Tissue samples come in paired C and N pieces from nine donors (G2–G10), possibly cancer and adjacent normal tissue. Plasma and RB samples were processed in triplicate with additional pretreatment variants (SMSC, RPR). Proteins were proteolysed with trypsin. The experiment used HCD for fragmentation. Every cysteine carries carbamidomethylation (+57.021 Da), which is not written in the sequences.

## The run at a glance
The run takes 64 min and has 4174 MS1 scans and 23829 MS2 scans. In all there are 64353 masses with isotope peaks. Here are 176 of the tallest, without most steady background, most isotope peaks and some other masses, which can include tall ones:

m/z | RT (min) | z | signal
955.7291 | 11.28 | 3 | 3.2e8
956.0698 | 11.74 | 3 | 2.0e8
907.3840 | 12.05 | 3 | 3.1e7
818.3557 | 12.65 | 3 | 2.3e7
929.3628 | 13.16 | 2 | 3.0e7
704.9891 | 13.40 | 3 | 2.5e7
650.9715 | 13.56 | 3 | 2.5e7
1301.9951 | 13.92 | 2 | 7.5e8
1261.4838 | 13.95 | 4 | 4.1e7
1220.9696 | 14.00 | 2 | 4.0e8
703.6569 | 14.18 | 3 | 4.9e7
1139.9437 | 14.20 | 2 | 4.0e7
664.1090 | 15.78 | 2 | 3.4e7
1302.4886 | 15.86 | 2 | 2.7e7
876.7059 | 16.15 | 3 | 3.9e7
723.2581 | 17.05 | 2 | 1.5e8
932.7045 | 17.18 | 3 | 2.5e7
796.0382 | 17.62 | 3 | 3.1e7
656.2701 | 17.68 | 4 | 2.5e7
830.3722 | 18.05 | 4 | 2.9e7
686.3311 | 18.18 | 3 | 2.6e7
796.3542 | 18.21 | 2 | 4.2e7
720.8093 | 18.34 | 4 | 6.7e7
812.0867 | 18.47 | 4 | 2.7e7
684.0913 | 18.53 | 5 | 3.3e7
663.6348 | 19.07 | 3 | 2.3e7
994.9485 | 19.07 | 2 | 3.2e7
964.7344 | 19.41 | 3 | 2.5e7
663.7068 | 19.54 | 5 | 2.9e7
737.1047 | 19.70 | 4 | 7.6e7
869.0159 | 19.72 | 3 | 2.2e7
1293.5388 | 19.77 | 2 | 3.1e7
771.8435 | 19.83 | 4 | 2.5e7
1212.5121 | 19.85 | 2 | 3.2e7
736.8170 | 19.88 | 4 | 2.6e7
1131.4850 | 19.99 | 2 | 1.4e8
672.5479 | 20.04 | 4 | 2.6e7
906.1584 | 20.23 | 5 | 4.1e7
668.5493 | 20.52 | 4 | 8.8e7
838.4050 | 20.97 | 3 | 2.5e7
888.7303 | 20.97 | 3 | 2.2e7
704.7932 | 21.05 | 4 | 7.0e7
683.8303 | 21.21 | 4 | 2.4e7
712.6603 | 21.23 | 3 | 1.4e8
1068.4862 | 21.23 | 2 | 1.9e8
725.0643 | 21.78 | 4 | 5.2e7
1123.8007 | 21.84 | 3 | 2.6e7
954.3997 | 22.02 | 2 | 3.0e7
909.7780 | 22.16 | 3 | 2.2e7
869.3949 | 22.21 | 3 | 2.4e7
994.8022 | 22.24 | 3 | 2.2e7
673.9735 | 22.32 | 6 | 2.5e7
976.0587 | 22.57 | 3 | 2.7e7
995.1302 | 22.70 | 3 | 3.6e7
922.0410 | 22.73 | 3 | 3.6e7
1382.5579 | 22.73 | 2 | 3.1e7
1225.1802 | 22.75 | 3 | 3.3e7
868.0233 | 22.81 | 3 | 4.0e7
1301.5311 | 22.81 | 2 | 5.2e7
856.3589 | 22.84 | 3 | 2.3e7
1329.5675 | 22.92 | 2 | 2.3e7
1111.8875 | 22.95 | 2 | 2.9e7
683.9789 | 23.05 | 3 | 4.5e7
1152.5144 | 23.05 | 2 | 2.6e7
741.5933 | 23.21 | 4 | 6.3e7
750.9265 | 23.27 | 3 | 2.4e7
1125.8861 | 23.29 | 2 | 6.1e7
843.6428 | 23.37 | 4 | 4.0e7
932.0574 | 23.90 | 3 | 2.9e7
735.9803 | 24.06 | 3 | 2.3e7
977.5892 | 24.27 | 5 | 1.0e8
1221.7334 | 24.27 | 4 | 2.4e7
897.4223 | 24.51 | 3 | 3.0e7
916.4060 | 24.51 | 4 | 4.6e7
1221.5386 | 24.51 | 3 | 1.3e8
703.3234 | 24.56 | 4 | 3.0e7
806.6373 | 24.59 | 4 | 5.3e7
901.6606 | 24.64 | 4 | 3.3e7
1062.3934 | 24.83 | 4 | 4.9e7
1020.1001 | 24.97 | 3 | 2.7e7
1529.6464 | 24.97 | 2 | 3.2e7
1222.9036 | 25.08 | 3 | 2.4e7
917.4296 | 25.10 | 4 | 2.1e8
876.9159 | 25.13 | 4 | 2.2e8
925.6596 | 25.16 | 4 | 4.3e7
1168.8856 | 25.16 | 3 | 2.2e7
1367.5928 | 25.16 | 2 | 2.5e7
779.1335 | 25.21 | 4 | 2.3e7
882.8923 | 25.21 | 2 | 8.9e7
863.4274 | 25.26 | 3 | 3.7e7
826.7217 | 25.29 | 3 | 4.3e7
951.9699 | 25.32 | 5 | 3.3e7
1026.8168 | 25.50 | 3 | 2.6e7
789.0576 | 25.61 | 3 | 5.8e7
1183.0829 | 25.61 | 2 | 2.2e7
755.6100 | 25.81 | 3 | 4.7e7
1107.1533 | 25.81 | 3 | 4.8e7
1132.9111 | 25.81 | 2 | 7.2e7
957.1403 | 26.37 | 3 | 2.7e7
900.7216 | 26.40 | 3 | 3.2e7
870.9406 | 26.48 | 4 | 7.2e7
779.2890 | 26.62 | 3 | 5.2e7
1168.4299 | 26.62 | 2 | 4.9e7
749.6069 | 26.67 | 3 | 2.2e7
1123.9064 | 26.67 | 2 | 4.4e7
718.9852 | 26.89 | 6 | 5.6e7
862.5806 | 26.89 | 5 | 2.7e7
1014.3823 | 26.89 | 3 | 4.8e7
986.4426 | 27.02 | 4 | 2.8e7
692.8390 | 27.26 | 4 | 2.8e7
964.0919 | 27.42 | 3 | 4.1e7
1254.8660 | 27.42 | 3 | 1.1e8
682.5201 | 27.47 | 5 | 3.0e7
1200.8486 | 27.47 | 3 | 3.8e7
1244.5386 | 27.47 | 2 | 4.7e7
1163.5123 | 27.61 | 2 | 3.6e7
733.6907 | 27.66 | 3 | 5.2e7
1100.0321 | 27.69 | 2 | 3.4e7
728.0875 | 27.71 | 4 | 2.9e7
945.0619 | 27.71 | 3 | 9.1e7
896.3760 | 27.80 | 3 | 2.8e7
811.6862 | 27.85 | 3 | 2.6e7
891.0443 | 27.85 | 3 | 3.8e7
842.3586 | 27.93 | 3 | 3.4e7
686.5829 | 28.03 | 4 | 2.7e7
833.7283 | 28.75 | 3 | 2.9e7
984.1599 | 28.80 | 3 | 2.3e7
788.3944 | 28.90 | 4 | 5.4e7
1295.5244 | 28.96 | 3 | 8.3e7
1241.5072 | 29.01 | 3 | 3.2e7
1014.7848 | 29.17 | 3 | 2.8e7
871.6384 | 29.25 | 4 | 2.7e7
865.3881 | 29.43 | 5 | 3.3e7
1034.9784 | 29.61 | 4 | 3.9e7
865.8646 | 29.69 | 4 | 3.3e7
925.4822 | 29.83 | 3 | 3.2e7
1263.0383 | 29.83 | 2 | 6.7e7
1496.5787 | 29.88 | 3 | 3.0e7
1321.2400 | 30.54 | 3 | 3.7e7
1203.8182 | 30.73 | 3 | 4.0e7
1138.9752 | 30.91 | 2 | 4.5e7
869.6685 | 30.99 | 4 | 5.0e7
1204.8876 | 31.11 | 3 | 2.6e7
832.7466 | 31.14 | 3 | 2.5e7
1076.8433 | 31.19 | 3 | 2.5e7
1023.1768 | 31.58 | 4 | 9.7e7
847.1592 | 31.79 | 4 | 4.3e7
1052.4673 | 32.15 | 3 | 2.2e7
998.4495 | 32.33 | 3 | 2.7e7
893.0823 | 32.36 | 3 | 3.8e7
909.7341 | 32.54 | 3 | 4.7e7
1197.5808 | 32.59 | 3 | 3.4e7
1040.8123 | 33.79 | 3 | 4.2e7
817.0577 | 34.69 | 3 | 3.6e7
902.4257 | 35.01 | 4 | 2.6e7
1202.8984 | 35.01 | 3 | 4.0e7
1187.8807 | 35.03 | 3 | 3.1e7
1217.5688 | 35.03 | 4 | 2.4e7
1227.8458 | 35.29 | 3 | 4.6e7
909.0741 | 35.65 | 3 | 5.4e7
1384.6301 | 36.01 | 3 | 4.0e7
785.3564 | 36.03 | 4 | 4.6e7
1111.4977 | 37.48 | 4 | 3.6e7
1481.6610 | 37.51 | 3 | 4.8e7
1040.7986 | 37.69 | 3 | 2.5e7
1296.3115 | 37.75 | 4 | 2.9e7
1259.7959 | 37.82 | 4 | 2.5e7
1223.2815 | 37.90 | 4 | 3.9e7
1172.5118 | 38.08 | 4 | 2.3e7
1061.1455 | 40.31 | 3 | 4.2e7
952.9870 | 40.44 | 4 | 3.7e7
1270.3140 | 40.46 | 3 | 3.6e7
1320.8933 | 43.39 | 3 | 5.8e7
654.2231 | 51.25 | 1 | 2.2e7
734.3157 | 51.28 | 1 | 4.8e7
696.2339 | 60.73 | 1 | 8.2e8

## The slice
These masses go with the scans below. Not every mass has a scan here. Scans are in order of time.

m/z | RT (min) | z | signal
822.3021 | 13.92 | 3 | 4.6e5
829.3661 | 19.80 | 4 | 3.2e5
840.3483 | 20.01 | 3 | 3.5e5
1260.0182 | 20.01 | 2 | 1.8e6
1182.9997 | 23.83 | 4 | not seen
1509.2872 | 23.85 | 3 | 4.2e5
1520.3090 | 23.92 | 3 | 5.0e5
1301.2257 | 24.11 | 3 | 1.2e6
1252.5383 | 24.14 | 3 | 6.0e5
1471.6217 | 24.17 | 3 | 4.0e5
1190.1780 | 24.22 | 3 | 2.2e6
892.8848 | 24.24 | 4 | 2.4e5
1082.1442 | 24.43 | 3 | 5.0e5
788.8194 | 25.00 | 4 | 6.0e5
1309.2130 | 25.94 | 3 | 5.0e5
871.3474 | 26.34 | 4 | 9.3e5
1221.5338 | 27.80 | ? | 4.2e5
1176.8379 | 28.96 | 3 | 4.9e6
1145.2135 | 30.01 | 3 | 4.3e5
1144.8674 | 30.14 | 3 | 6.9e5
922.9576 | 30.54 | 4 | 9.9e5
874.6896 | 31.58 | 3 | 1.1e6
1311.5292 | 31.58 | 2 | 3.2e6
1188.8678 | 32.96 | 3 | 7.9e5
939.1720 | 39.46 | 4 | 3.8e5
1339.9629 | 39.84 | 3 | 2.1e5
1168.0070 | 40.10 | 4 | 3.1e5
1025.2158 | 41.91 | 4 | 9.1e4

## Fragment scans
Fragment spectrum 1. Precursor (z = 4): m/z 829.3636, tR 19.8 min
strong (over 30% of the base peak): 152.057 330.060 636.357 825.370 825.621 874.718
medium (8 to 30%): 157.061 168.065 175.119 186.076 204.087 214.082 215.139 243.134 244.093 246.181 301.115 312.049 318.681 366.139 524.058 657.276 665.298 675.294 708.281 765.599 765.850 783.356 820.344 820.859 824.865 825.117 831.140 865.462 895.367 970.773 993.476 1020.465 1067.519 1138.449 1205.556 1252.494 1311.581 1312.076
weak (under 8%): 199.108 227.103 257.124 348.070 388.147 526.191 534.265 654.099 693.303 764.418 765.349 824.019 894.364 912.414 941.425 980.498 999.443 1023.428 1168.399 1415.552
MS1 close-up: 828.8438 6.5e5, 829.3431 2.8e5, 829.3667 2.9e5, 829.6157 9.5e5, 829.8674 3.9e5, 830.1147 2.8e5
Ions assigned:
* 175.119 = y1
* 636.357 = y6
* 318.681 = y6^2+
* 764.418 = y7
* 865.462 = y8
* 980.498 = y9
* 1067.519 = y10
* 534.265 = y10^2+
* 1311.581 = y25^2+
* 874.718 = y25^3+
* 912.414 = y26^3+
* 941.425 = y27^3+
* 999.443 = y29^3+
* 693.303 = b8
* 214.082 = b3-H2O
* 301.115 = b4-H2O
* 388.147 = b5-H2O
* 675.294 = b8-H2O
* 824.865 = precursor-H2O^4+
* 825.117 = precursor-NH3^4+
* 825.370 = precursor-NH3^4+ iso1
* 825.621 = precursor-NH3^4+ iso2
* 1312.076 = y25^2+ iso1
Best candidate: SGSSSSSIPESQSNHSN[Deamidated]QSDSGVSDTQPAGHVR
Confidence: 0.40
Could also be: SGSSSSSIPESQSN[Deamidated]HSNQSDSGVSDTQPAGHVR (prob. 0.40); anything else (prob. 0.20)
The peaks do not settle the modification site.

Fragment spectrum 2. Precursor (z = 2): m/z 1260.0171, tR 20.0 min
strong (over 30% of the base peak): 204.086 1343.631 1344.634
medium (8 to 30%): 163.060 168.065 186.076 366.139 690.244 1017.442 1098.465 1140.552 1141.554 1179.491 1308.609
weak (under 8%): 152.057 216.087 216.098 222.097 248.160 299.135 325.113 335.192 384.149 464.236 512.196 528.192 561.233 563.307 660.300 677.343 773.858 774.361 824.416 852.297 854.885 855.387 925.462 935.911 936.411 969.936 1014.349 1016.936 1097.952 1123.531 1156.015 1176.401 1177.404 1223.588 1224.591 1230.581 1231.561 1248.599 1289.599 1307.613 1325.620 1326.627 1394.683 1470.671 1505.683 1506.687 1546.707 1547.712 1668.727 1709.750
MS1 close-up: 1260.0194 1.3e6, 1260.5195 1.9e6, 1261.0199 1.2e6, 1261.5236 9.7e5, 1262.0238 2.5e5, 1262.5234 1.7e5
Ions assigned:
* 248.160 = y2
* 335.192 = y3
* 464.236 = y4
* 563.307 = y5
* 677.343 = y6
* 824.416 = y7
* 925.462 = y8
* 216.098 = b2
* 299.135 = b3-H2O
* 561.233 = b5-NH3
* 660.300 = b6-NH3
* 168.065 = HexNAc-2H2O
* 186.076 = HexNAc-H2O
* 204.086 = HexNAc
* 366.139 = HexHexNAc
* 528.192 = Hex2HexNAc
* 773.858 = Y2^2+
* 854.885 = Y3^2+
* 935.911 = Y4^2+
* 1016.936 = Y5^2+
* 1140.552 = Y0
* 1343.631 = Y1
* 1546.707 = Y2
* 774.361 = Y2^2+ iso1
* 855.387 = Y3^2+ iso1
* 1141.554 = Y0 iso1
* 1344.634 = Y1 iso1
* 1547.712 = Y2 iso1
Best candidate: NTTFNVESTK, glycosylated (about 1378 Da of glycan, composition uncertain)
Confidence: 0.90
Could also be: none

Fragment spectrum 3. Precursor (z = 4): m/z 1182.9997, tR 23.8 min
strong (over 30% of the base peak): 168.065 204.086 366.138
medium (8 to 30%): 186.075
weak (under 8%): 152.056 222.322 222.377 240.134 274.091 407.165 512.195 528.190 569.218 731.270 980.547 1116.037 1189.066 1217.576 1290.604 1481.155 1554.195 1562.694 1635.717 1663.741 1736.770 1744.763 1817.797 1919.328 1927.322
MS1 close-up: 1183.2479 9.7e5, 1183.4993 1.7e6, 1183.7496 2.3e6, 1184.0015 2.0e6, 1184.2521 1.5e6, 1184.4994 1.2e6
Ions assigned: none
Best candidate: unknown

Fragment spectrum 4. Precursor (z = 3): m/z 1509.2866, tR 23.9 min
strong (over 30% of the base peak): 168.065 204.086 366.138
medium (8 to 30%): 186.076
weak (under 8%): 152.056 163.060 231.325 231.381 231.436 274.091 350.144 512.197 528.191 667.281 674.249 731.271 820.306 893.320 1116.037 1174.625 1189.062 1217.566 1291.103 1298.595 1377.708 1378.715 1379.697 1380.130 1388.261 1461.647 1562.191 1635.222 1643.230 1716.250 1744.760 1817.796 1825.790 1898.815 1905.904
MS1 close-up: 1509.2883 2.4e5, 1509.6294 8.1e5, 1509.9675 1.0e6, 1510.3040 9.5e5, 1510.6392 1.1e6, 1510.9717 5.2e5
Ions assigned: none
Best candidate: none found

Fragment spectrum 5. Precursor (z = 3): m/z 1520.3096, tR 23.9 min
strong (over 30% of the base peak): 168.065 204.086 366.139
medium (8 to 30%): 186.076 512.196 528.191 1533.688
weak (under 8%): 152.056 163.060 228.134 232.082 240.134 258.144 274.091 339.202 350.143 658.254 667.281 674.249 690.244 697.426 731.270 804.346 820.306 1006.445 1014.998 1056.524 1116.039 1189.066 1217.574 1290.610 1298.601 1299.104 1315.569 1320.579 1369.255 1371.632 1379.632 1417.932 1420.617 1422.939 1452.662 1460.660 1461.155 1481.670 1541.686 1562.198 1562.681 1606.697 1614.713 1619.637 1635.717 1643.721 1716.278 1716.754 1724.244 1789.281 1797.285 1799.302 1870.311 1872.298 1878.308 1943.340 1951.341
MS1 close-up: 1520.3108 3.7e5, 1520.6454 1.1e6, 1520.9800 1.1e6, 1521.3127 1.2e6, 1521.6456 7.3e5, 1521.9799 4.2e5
Ions assigned:
* 667.281 = y6
* 804.346 = y7
* 1006.445 = y9
* 258.144 = b3
* 697.426 = b7
* 1541.686 = y14-NH3
* 240.134 = b3-H2O
* 339.202 = b4-H2O
* 168.065 = HexNAc-2H2O
* 186.076 = HexNAc-H2O
* 204.086 = HexNAc
* 274.091 = NeuAc-H2O
* 366.139 = HexHexNAc
* 512.196 = HexHexNAcFuc
* 528.191 = Hex2HexNAc
* 1116.039 = Y1^2+
* 1189.066 = Y1+Fuc^2+
* 1217.574 = Y2^2+
* 1290.610 = Y2+Fuc^2+
* 1298.601 = Y3^2+
* 1379.632 = Y4^2+
* 1460.660 = Y5^2+
* 228.134 = internal IN
* 1299.104 = Y3^2+ iso1
* 1461.155 = Y5^2+ iso1
Best candidate: VASVININPNTTHSTGSCR carrying about 2530 Da of N-glycan of unsettled composition, taking the precursor as the M+1 isotope peak
Confidence: 0.90
Could also be: none

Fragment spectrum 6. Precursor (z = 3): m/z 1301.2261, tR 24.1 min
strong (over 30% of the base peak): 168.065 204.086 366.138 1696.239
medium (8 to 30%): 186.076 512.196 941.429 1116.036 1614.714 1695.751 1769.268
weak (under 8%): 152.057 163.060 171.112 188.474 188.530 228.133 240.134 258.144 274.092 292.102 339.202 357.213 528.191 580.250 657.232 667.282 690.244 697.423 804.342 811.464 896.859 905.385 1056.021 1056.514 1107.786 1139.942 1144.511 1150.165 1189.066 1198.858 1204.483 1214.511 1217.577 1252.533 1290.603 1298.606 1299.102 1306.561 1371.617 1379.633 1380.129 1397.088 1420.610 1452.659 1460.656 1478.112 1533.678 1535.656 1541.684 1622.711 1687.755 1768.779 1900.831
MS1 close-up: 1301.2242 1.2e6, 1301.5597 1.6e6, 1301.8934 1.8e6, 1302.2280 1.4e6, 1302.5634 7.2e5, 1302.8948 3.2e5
Ions assigned:
* 580.250 = y5
* 667.282 = y6
* 804.342 = y7
* 905.385 = y8
* 171.112 = b2
* 258.144 = b3
* 357.213 = b4
* 697.423 = b7
* 811.464 = b8
* 1541.684 = y14-NH3
* 240.134 = b3-H2O
* 339.202 = b4-H2O
* 168.065 = HexNAc-2H2O
* 186.076 = HexNAc-H2O
* 204.086 = HexNAc
* 366.138 = HexHexNAc
* 512.196 = HexHexNAcFuc
* 528.191 = Hex2HexNAc
* 1116.036 = Y1^2+
* 1189.066 = Y1+Fuc^2+
* 1217.577 = Y2^2+
* 1290.603 = Y2+Fuc^2+
* 1298.606 = Y3^2+
* 1379.633 = Y4^2+
* 1460.656 = Y5^2+
* 228.133 = internal IN
* 1299.102 = Y3^2+ iso1
* 1380.129 = Y4^2+ iso1
Best candidate: VASVININPNTTHSTGSCR plus an N-glycan near 1874 Da; its composition is open
Confidence: 0.90
Could also be: none

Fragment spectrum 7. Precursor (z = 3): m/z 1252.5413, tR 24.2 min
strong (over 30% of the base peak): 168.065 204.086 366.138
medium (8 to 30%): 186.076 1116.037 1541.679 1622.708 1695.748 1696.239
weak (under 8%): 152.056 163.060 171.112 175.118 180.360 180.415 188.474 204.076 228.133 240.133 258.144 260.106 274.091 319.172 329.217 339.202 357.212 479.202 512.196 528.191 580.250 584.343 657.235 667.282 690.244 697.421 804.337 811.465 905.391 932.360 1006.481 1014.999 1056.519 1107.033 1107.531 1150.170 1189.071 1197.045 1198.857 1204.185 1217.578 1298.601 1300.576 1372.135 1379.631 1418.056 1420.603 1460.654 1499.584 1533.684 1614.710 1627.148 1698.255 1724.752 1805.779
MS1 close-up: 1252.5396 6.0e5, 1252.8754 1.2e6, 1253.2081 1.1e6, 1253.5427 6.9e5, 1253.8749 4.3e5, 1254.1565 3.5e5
Ions assigned:
* 175.118 = y1
* 479.202 = y4
* 580.250 = y5
* 667.282 = y6
* 804.337 = y7
* 905.391 = y8
* 171.112 = b2
* 258.144 = b3
* 357.212 = b4
* 584.343 = b6
* 697.421 = b7
* 811.465 = b8
* 1541.679 = y14-NH3
* 240.133 = b3-H2O
* 339.202 = b4-H2O
* 329.217 = a4
* 168.065 = HexNAc-2H2O
* 186.076 = HexNAc-H2O
* 204.086 = HexNAc
* 366.138 = HexHexNAc
* 512.196 = HexHexNAcFuc
* 528.191 = Hex2HexNAc
* 1116.037 = Y1^2+
* 1189.071 = Y1+Fuc^2+
* 1217.578 = Y2^2+
* 1298.601 = Y3^2+
* 1379.631 = Y4^2+
* 1460.654 = Y5^2+
* 228.133 = internal IN
Best candidate: VASVININPNTTHSTGSCR with an N-glycan of about 1728 Da, composition not settled
Confidence: 0.90
Could also be: none

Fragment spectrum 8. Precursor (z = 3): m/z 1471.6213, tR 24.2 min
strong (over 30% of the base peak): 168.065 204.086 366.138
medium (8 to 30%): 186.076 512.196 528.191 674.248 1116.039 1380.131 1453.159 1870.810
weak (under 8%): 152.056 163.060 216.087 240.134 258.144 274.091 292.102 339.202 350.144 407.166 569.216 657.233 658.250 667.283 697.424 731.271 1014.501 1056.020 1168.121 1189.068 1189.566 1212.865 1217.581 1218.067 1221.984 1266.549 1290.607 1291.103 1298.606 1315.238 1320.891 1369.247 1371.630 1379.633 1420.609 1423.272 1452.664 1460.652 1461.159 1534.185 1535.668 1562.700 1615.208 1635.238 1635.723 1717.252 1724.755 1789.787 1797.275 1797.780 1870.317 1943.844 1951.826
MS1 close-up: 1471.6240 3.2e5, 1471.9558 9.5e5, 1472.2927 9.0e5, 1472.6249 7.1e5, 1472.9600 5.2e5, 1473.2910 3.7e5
Ions assigned: none
Best candidate: no confident match

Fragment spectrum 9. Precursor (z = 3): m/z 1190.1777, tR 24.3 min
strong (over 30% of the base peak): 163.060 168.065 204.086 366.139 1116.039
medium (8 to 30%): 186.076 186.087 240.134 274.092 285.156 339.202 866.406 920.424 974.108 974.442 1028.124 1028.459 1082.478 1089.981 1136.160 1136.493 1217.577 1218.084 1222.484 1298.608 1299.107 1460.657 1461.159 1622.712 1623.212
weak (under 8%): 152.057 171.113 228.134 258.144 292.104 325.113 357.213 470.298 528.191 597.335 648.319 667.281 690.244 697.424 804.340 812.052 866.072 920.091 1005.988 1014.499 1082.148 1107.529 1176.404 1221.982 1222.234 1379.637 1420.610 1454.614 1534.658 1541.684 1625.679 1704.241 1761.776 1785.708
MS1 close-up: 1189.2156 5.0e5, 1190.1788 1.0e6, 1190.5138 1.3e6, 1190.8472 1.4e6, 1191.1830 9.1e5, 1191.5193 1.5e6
Ions assigned:
* 667.281 = y6
* 804.340 = y7
* 171.113 = b2
* 258.144 = b3
* 357.213 = b4
* 470.298 = b5
* 697.424 = b7
* 1541.684 = y14-NH3
* 240.134 = b3-H2O
* 339.202 = b4-H2O
* 168.065 = HexNAc-2H2O
* 186.076 = HexNAc-H2O
* 204.086 = HexNAc
* 366.139 = HexHexNAc
* 528.191 = Hex2HexNAc
* 812.052 = Y2^3+
* 866.072 = Y3^3+
* 920.091 = Y4^3+
* 974.108 = Y5^3+
* 1014.499 = Y0^2+
* 1116.039 = Y1^2+
* 1217.577 = Y2^2+
* 1298.608 = Y3^2+
* 1379.637 = Y4^2+
* 1460.657 = Y5^2+
* 228.134 = internal IN
* 866.406 = Y3^3+ iso1
* 920.424 = Y4^3+ iso1
* 974.442 = Y5^3+ iso1
* 1218.084 = Y2^2+ iso1
* 1299.107 = Y3^2+ iso1
* 1461.159 = Y5^2+ iso1
Best candidate: VASVININPNTTHSTGSCR with an N-glycan of about 1541 Da, composition not settled
Confidence: 0.90
Could also be: none

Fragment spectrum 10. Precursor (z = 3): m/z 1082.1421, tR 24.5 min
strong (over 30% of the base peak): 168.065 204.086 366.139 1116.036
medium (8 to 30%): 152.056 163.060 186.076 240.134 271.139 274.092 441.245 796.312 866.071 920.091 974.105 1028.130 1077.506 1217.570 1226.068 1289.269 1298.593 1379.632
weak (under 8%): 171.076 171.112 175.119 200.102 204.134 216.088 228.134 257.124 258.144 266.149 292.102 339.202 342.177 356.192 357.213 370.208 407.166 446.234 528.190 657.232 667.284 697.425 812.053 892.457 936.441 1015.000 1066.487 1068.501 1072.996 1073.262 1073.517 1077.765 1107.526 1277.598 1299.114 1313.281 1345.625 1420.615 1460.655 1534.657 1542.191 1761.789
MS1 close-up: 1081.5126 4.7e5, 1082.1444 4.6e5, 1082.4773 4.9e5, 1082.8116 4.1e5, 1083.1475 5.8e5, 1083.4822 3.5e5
Ions assigned:
* 175.119 = y1
* 667.284 = y6
* 171.112 = b2
* 258.144 = b3
* 357.213 = b4
* 697.425 = b7
* 240.134 = b3-H2O
* 339.202 = b4-H2O
* 168.065 = HexNAc-2H2O
* 186.076 = HexNAc-H2O
* 204.086 = HexNAc
* 366.139 = HexHexNAc
* 528.190 = Hex2HexNAc
* 812.053 = Y2^3+
* 866.071 = Y3^3+
* 920.091 = Y4^3+
* 974.105 = Y5^3+
* 1116.036 = Y1^2+
* 1217.570 = Y2^2+
* 1298.593 = Y3^2+
* 1379.632 = Y4^2+
* 1460.655 = Y5^2+
* 228.134 = internal IN
* 342.177 = internal NIN
Best candidate: VASVININPNTTHSTGSCR with an N-glycan of about 1216 Da, composition not settled
Confidence: 0.90
Could also be: none

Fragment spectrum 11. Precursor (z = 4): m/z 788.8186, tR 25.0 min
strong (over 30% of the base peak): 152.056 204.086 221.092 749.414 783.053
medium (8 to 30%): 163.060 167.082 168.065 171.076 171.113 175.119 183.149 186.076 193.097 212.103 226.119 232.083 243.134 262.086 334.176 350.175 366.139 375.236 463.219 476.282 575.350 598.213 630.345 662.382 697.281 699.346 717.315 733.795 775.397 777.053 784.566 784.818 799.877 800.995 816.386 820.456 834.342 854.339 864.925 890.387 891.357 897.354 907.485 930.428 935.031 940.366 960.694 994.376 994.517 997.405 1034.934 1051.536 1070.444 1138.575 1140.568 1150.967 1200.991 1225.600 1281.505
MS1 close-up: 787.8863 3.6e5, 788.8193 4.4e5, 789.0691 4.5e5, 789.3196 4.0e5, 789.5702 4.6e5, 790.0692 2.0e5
Ions assigned:
* 598.213 = y4
* 697.281 = y5
* 834.342 = y6
* 994.376 = y7
* 890.387 = y14^2+
* 1034.934 = y17^2+
* 1070.444 = y18^2+
* 1200.991 = y20^2+
* 800.995 = y20^3+
* 854.339 = y21^3+
* 897.354 = y22^3+
* 940.366 = y23^3+
* 733.795 = y24^4+
* 221.092 = b2
* 334.176 = b3
* 463.219 = b4
* 1150.967 = b20-H2O^2+
* 193.097 = a2
* 784.566 = precursor-NH3^4+
* 784.818 = precursor-NH3^4+ iso1
Best candidate: YGLEECTCASSDGKDDKELCHVCCMK
Confidence: 0.90
Could also be: none
Further peaks fit a co-eluting peptide: ASASGSGAQVGGPISSGSSASSVTVTR [z=3] - y1 175.119, y3 375.236, y4 476.282, y5 575.350, y6 662.382, b9 717.315, y7 749.414, b10 816.386, y8 820.456, y9 907.485, b12 930.428, y10 994.517, y11 1051.536, y12 1138.575, b14 1140.568, y13 1225.600

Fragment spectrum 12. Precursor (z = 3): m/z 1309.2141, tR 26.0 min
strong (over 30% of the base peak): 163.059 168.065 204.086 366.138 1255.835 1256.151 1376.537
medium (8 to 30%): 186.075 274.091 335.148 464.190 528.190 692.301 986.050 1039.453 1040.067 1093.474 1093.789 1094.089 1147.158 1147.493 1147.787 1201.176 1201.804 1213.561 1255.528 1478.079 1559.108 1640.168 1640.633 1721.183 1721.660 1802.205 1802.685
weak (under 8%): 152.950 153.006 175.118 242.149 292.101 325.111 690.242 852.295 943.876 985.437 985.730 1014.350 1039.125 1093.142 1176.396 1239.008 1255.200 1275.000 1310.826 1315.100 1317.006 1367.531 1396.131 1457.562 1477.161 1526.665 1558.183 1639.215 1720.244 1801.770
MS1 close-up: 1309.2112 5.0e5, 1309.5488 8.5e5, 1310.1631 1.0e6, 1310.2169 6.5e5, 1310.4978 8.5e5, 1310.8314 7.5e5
Ions assigned: none
Best candidate: unknown

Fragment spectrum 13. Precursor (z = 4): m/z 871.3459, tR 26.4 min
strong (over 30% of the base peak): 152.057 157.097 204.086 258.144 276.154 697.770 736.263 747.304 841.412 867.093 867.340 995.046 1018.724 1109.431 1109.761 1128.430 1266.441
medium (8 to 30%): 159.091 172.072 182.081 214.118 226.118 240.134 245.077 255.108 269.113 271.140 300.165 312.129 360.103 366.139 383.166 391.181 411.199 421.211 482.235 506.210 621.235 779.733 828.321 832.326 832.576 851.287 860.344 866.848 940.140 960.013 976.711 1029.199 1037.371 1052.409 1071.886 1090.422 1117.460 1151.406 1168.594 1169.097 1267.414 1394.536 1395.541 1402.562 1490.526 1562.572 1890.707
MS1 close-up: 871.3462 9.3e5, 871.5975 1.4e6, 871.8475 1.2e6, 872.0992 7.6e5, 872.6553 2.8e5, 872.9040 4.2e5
Ions assigned:
* 276.154 = y2
* 391.181 = y3
* 506.210 = y4
* 621.235 = y5
* 736.263 = y6
* 851.287 = y7
* 1037.371 = y8
* 1151.406 = y9
* 1266.441 = y10
* 1394.536 = y11
* 697.770 = y11^2+
* 747.304 = y12^2+
* 995.046 = y25^3+
* 1018.724 = y26^3+
* 1052.409 = y27^3+
* 1090.422 = y29^3+
* 1109.431 = y30^3+
* 832.326 = y30^4+
* 1128.430 = y31^3+
* 157.097 = b2
* 214.118 = b3
* 271.140 = b4
* 258.144 = y2-H2O
* 411.199 = b6-H2O
* 482.235 = b7-H2O
* 866.848 = precursor-H2O^4+
* 867.093 = precursor-NH3^4+
* 172.072 = internal GGG
* 245.077 = internal ED
* 360.103 = internal DED
* 159.091 = imm W
* 832.576 = y30^4+ iso1
* 867.340 = precursor-NH3^4+ iso1
* 1109.761 = y30^3+ iso1
* 1395.541 = y11 iso1
Best candidate: VGGGGTAGGDRWEGEDEDEDVKDNWDDDDDEK
Confidence: 0.99
Could also be: none

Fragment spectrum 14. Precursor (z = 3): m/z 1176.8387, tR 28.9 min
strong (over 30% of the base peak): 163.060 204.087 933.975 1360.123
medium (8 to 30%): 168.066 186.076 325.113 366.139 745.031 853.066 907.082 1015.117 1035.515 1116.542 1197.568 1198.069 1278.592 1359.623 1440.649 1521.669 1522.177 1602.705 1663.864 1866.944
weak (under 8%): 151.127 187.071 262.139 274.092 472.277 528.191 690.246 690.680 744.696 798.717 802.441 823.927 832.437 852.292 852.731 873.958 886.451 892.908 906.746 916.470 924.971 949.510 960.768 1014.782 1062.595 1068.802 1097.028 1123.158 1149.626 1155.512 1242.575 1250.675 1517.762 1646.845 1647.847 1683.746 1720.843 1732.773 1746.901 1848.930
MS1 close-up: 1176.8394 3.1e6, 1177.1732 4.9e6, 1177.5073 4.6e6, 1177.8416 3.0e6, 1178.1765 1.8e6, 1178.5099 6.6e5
Ions assigned:
* 262.139 = y2
* 472.277 = y4
* 802.441 = y7
* 949.510 = y8
* 1062.595 = y9
* 1149.626 = y10
* 1250.675 = y11
* 187.071 = b2
* 1517.762 = b14
* 168.066 = HexNAc-2H2O
* 186.076 = HexNAc-H2O
* 204.087 = HexNAc
* 366.139 = HexHexNAc
* 528.191 = Hex2HexNAc
* 690.680 = Y2^3+
* 744.696 = Y3^3+
* 798.717 = Y4^3+
* 832.437 = Y0^2+
* 852.731 = Y5^3+
* 933.975 = Y1^2+
* 1035.515 = Y2^2+
* 1116.542 = Y3^2+
* 1197.568 = Y4^2+
* 1278.592 = Y5^2+
* 1663.864 = Y0
* 1866.944 = Y1
* 745.031 = Y3^3+ iso1
* 853.066 = Y5^3+ iso1
* 1198.069 = Y4^2+ iso1
Best candidate: GELN[Glycan:HexNAc2Hex9]TSIFSSRPIDK
Confidence: 0.90
Could also be: none

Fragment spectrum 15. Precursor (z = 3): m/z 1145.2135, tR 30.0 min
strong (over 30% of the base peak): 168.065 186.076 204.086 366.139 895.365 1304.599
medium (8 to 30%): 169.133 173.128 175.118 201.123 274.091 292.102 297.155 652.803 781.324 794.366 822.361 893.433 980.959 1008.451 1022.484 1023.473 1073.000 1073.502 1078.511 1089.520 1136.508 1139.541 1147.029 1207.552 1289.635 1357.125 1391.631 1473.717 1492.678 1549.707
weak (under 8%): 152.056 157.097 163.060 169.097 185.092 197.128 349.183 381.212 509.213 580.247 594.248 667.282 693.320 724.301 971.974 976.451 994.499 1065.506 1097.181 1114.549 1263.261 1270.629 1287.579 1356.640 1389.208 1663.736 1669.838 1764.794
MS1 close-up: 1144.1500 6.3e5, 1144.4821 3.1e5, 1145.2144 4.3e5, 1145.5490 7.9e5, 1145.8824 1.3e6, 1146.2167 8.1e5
Ions assigned:
* 175.118 = y1
* 349.183 = y3
* 509.213 = y4
* 580.247 = y5
* 667.282 = y6
* 724.301 = y7
* 781.324 = y8
* 895.365 = y9
* 1008.451 = y10
* 1136.508 = y11
* 1207.552 = y12
* 1304.599 = y13
* 652.803 = y13^2+
* 1391.631 = y14
* 1492.678 = y15
* 1549.707 = y16
* 1663.736 = y17
* 1764.794 = y18
* 980.959 = y20^2+
* 1073.000 = y22^2+
* 1078.511 = y32^3+
* 201.123 = b2
* 794.366 = b7
* 893.433 = b8
* 1022.484 = b9
* 1289.635 = b12
* 1473.717 = b14
* 1669.838 = b16
* 1287.579 = y13-NH3
* 381.212 = b4-H2O
* 173.128 = a2
* 1139.541 = precursor-NH3^3+
* 157.097 = internal PS-CO
* 169.097 = internal PA
* 169.133 = internal PV-CO
* 185.092 = internal PS
* 197.128 = internal PV
* 297.155 = internal PAQ
* 594.248 = internal PTEEH
* 693.320 = internal PTEEHV
* 1073.502 = y22^2+ iso1
Best candidate: VTPTEEHVEGPLPSPVTNGTSPAQLNGGSACSSR
Confidence: 0.99
Could also be: none

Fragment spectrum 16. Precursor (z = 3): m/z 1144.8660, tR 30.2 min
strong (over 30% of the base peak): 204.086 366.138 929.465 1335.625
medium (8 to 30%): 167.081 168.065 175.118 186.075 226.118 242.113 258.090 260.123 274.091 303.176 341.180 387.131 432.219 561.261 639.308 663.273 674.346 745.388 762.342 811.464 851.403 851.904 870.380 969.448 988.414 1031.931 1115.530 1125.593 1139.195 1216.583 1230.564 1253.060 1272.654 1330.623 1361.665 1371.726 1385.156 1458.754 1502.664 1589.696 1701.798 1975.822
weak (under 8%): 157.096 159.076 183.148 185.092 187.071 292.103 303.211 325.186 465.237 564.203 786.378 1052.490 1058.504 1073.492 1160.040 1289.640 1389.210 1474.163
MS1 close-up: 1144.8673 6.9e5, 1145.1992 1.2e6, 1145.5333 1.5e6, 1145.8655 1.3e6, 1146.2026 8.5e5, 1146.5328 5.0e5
Ions assigned:
* 175.118 = y1
* 303.211 = y2
* 1361.665 = y11
* 1701.798 = y14
* 851.403 = y14^2+
* 1230.564 = y22^2+
* 1335.625 = y24^2+
* 1385.156 = y25^2+
* 564.203 = b5
* 663.273 = b6
* 762.342 = b7
* 851.904 = y14^2+ iso1
Best candidate: SSM[Oxidation]QNVVPIGEGDSVDVPQDSESQLQEQEKR selected as M+1
Confidence: 0.90
Could also be: none

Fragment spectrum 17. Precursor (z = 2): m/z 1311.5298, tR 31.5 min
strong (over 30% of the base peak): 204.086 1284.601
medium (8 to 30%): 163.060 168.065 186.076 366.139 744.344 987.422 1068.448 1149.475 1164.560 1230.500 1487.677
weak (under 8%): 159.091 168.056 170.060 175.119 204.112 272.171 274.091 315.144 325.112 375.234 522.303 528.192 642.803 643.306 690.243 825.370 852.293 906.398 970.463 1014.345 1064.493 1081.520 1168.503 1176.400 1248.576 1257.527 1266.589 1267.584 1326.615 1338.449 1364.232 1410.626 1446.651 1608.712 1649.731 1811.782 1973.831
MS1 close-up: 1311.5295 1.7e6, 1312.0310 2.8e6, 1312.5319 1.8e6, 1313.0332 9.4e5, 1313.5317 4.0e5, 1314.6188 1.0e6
Ions assigned:
* 175.119 = y1
* 375.234 = y3
* 522.303 = y4
* 315.144 = b2
* 168.065 = HexNAc-2H2O
* 186.076 = HexNAc-H2O
* 204.086 = HexNAc
* 366.139 = HexHexNAc
* 528.192 = Hex2HexNAc
* 642.803 = Y1^2+
* 744.344 = Y2^2+
* 825.370 = Y3^2+
* 906.398 = Y4^2+
* 987.422 = Y5^2+
* 1081.520 = Y0
* 1284.601 = Y1
* 1487.677 = Y2
* 1649.731 = Y3
* 1811.782 = Y4
* 1973.831 = Y5
* 159.091 = imm W
* 643.306 = Y1^2+ iso1
Best candidate: WQMN[Glycan:HexNAc2Hex7]FTVR
Confidence: 0.90
Could also be: none

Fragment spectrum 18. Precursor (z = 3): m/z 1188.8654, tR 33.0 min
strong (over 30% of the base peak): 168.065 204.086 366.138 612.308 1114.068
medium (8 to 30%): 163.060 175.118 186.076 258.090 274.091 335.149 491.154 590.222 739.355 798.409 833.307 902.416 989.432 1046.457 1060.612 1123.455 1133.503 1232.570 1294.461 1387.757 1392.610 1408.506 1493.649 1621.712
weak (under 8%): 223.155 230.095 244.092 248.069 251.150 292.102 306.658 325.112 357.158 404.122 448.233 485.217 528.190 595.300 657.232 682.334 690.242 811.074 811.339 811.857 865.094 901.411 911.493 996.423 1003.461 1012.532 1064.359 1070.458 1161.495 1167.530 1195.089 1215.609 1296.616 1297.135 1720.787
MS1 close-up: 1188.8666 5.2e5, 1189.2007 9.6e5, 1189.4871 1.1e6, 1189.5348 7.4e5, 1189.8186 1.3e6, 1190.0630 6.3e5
Ions assigned:
* 175.118 = y1
* 1060.612 = y10
* 1387.757 = y13
* 251.150 = b2
* 223.155 = a2
* 168.065 = HexNAc-2H2O
* 186.076 = HexNAc-H2O
* 204.086 = HexNAc
* 366.138 = HexHexNAc
* 528.190 = Hex2HexNAc
* 1012.532 = Y0^2+
* 1114.068 = Y1^2+
* 1215.609 = Y2^2+
* 1296.616 = Y3^2+
Best candidate: HLNASNPTEPATIIFTAAR carrying about 1541 Da of N-glycan of unsettled composition
Confidence: 0.90
Could also be: none

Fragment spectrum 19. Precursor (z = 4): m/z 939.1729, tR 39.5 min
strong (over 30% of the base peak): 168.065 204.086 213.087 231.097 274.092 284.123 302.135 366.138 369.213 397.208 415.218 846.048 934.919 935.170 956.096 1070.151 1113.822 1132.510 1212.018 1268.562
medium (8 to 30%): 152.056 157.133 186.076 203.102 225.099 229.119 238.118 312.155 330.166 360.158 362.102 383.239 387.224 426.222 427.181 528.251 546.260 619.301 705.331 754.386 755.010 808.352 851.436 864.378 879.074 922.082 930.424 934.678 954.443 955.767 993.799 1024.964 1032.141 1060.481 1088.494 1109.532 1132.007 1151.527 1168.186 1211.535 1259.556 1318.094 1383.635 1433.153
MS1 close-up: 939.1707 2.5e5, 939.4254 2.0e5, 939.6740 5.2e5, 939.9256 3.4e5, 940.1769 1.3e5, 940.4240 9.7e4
Ions assigned:
* 383.239 = y3
* 754.386 = y7
* 851.436 = y8
* 426.222 = y8^2+
* 1109.532 = y12
* 619.301 = y14^2+
* 705.331 = y16^2+
* 1088.494 = y26^2+
* 1132.007 = y27^2+
* 755.010 = y27^3+
* 1212.018 = y28^2+
* 808.352 = y28^3+
* 1268.562 = y29^2+
* 846.048 = y29^3+
* 1318.094 = y30^2+
* 879.074 = y30^3+
* 922.082 = y31^3+
* 1433.153 = y32^2+
* 955.767 = y32^3+
* 1070.151 = y35^3+
* 1113.822 = y36^3+
* 1151.527 = y37^3+
* 231.097 = b2
* 302.135 = b3
* 415.218 = b4
* 546.260 = b5
* 1259.556 = y29-H2O^2+
* 213.087 = b2-H2O
* 284.123 = b3-H2O
* 397.208 = b4-H2O
* 528.251 = b5-H2O
* 203.102 = a2
* 387.224 = a4
* 934.678 = precursor-H2O^4+
* 934.919 = precursor-NH3^4+
* 225.099 = internal HS
* 229.119 = internal DL
* 312.155 = internal DLT-H2O
* 330.166 = internal DLT
* 360.158 = internal IMD
* 362.102 = internal MDD
* 935.170 = precursor-NH3^4+ iso1
* 956.096 = y32^3+ iso1
* 1132.510 = y27^2+ iso1
Best candidate: ETAIMDDLTEVLCSGAGGVHSGGSGDGAGSGGPGAQN[Deamidated]HVK
Confidence: 0.85
Could also be: ETAIMDDLTEVLCSGAGGVHSGGSGDGAGSGGPGAQ[Deamidated]NHVK (prob. 0.05)
The peaks do not settle the modification site.

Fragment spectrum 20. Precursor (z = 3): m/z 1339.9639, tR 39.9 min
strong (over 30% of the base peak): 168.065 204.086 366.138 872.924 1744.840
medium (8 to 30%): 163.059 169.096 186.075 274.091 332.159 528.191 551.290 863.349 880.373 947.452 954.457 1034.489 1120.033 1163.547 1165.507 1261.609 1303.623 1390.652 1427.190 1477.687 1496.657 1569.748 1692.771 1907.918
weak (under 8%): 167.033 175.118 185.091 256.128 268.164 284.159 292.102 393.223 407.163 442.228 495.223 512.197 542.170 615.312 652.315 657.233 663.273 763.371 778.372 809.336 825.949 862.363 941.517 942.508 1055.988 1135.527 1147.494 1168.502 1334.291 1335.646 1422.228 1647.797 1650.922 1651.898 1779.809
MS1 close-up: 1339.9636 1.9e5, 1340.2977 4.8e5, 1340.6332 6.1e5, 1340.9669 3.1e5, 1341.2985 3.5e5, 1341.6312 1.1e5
Ions assigned:
* 175.118 = y1
* 393.223 = y3
* 551.290 = y5
* 763.371 = y7
* 947.452 = y9
* 1034.489 = y10
* 1135.527 = y11
* 1303.623 = y13
* 652.315 = y13^2+
* 1390.652 = y14
* 1477.687 = y15
* 1647.797 = y17
* 1744.840 = y18
* 872.924 = y18^2+
* 1907.918 = y19
* 954.457 = y19^2+
* 1120.033 = y22^2+
* 1163.547 = y23^2+
* 1261.609 = y25^2+
* 1427.190 = y28^2+
* 1569.748 = y31^2+
* 809.336 = b8
* 880.373 = b9
* 1165.507 = b12
* 1496.657 = b15
* 1692.771 = b17
* 1779.809 = b18
* 663.273 = b7-H2O
* 862.363 = b9-H2O
* 863.349 = b9-NH3
* 1147.494 = b12-H2O
* 1334.291 = precursor-NH3^3+
* 169.096 = internal AP
* 185.091 = internal PS
* 256.128 = internal APS
* 268.164 = internal PGL
* 284.159 = internal PVS
* 332.159 = internal PSF
* 442.228 = internal PGLSS
* 495.223 = internal PAYY
* 615.312 = internal PSFPVS
Best candidate: QSSASGYQAPSTPSFPVSPAYYPGLSSPATSPSPDSAAFR
Confidence: 0.90
Could also be: none

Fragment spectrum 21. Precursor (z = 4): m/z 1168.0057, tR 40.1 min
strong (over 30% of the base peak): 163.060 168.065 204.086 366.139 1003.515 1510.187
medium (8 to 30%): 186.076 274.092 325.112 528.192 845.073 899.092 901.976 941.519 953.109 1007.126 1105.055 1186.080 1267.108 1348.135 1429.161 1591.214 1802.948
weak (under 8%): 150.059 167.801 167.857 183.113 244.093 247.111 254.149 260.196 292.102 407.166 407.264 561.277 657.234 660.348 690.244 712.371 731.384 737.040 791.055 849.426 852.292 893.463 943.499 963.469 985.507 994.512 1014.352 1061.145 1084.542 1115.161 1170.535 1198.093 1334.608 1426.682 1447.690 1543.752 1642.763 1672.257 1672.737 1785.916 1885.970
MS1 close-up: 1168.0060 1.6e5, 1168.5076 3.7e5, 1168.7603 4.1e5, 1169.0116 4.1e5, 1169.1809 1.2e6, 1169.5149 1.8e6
Ions assigned:
* 260.196 = y2
* 407.264 = y3
* 712.371 = y6
* 849.426 = y7
* 963.469 = y8
* 1543.752 = b14
* 183.113 = b2-H2O
* 254.149 = b3-H2O
* 168.065 = HexNAc-2H2O
* 186.076 = HexNAc-H2O
* 204.086 = HexNAc
* 366.139 = HexHexNAc
* 528.192 = Hex2HexNAc
* 737.040 = Y2^3+
* 791.055 = Y3^3+
* 845.073 = Y4^3+
* 899.092 = Y5^3+
* 901.976 = Y0^2+
* 1003.515 = Y1^2+
* 1105.055 = Y2^2+
* 1186.080 = Y3^2+
* 1267.108 = Y4^2+
* 1348.135 = Y5^2+
* 1802.948 = Y0
Best candidate: LSALDNLLNHSSMFLK carrying about 2864 Da of N-glycan of unsettled composition, taking the precursor as the M+2 isotope peak
Confidence: 0.90
Could also be: none

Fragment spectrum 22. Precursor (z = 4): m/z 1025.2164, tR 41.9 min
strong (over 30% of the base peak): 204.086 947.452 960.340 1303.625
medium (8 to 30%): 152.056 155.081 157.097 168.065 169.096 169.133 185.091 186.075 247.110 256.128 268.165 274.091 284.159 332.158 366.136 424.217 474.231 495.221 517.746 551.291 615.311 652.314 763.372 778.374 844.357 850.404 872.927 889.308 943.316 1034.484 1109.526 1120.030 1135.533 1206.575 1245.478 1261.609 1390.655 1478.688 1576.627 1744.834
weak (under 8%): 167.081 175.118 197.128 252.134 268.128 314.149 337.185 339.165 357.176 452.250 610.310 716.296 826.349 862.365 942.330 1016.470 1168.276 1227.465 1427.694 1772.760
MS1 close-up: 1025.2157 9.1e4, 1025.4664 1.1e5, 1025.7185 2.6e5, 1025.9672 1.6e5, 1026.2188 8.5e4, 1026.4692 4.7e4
Ions assigned:
* 175.118 = y1
* 551.291 = y5
* 763.372 = y7
* 850.404 = y8
* 947.452 = y9
* 474.231 = y9^2+
* 1034.484 = y10
* 517.746 = y10^2+
* 1135.533 = y11
* 1206.575 = y12
* 1303.625 = y13
* 652.314 = y13^2+
* 1390.655 = y14
* 1744.834 = y18
* 872.927 = y18^2+
* 1120.030 = y22^2+
* 1261.609 = y25^2+
* 889.308 = b8
* 960.340 = b9
* 1245.478 = b12
* 1576.627 = b15
* 1772.760 = b17
* 1016.470 = y10-H2O
* 942.330 = b9-H2O
* 943.316 = b9-NH3
* 1227.465 = b12-H2O
* 155.081 = internal PG
* 157.097 = internal PS-CO
* 167.081 = internal PS-H2O
* 169.096 = internal AP
* 169.133 = internal PV-CO
* 185.091 = internal PS
* 197.128 = internal PV
* 256.128 = internal APS
* 268.165 = internal PGL
* 284.159 = internal PVS
* 314.149 = internal PSF-H2O
* 332.158 = internal PSF
* 357.176 = internal APST
* 452.250 = internal PVSPA
* 495.221 = internal PAYY
* 615.311 = internal PSFPVS
Best candidate: QSSASGY[Phospho]QAPSTPSFPVSPAYYPGLSSPATSPSPDSAAFR
Confidence: 0.40
Could also be: QSSAS[Phospho]GYQAPSTPSFPVSPAYYPGLSSPATSPSPDSAAFR (prob. 0.15); QSS[Phospho]ASGYQAPSTPSFPVSPAYYPGLSSPATSPSPDSAAFR (prob. 0.15); QS[Phospho]SASGYQAPSTPSFPVSPAYYPGLSSPATSPSPDSAAFR (prob. 0.15); anything else (prob. 0.15)
The peaks do not settle the modification site.

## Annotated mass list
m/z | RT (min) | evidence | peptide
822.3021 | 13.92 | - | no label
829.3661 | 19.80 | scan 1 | SGSSSSSIPESQSNHSN[Deamidated]QSDSGVSDTQPAGHVR (only a guess)
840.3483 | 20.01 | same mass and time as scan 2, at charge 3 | NTTFNVESTK plus an N-glycan near 1378 Da; its composition is open
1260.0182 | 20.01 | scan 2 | NTTFNVESTK with an N-glycan of about 1378 Da, composition not settled
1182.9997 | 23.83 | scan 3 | no label
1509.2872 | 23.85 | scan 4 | no label
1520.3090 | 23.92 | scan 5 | VASVININPNTTHSTGSCR, glycosylated (about 2530 Da of glycan, composition uncertain), taking the precursor as the M+1 isotope peak
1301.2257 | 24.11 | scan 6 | VASVININPNTTHSTGSCR carrying about 1874 Da of N-glycan of unsettled composition
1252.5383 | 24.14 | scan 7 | VASVININPNTTHSTGSCR, glycosylated (about 1728 Da of glycan, composition uncertain)
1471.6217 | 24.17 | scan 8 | no label
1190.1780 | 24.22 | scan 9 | VASVININPNTTHSTGSCR plus an N-glycan near 1541 Da; its composition is open
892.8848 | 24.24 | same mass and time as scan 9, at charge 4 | VASVININPNTTHSTGSCR with an N-glycan of about 1541 Da, composition not settled
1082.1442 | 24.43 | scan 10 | VASVININPNTTHSTGSCR, glycosylated (about 1216 Da of glycan, composition uncertain)
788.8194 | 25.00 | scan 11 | YGLEECTCASSDGKDDKELCHVCCMK
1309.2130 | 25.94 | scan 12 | no label
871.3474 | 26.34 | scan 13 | VGGGGTAGGDRWEGEDEDEDVKDNWDDDDDEK
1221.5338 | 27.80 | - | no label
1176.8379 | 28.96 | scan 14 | GELN[Glycan:HexNAc2Hex9]TSIFSSRPIDK
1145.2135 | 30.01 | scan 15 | VTPTEEHVEGPLPSPVTNGTSPAQLNGGSACSSR
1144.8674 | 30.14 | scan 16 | SSM[Oxidation]QNVVPIGEGDSVDVPQDSESQLQEQEKR selected as M+1
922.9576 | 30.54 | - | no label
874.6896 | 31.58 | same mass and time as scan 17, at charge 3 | WQMN[Glycan:HexNAc2Hex7]FTVR
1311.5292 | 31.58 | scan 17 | WQMN[Glycan:HexNAc2Hex7]FTVR
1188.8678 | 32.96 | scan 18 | HLNASNPTEPATIIFTAAR, glycosylated (about 1541 Da of glycan, composition uncertain)
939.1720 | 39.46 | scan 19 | ETAIMDDLTEVLCSGAGGVHSGGSGDGAGSGGPGAQN[Deamidated]HVK (site uncertain)
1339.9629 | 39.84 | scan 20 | QSSASGYQAPSTPSFPVSPAYYPGLSSPATSPSPDSAAFR
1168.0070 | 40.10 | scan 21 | LSALDNLLNHSSMFLK, glycosylated (about 2864 Da of glycan, composition uncertain), taking the precursor as the M+2 isotope peak
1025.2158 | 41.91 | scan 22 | QSSASGY[Phospho]QAPSTPSFPVSPAYYPGLSSPATSPSPDSAAFR (site uncertain)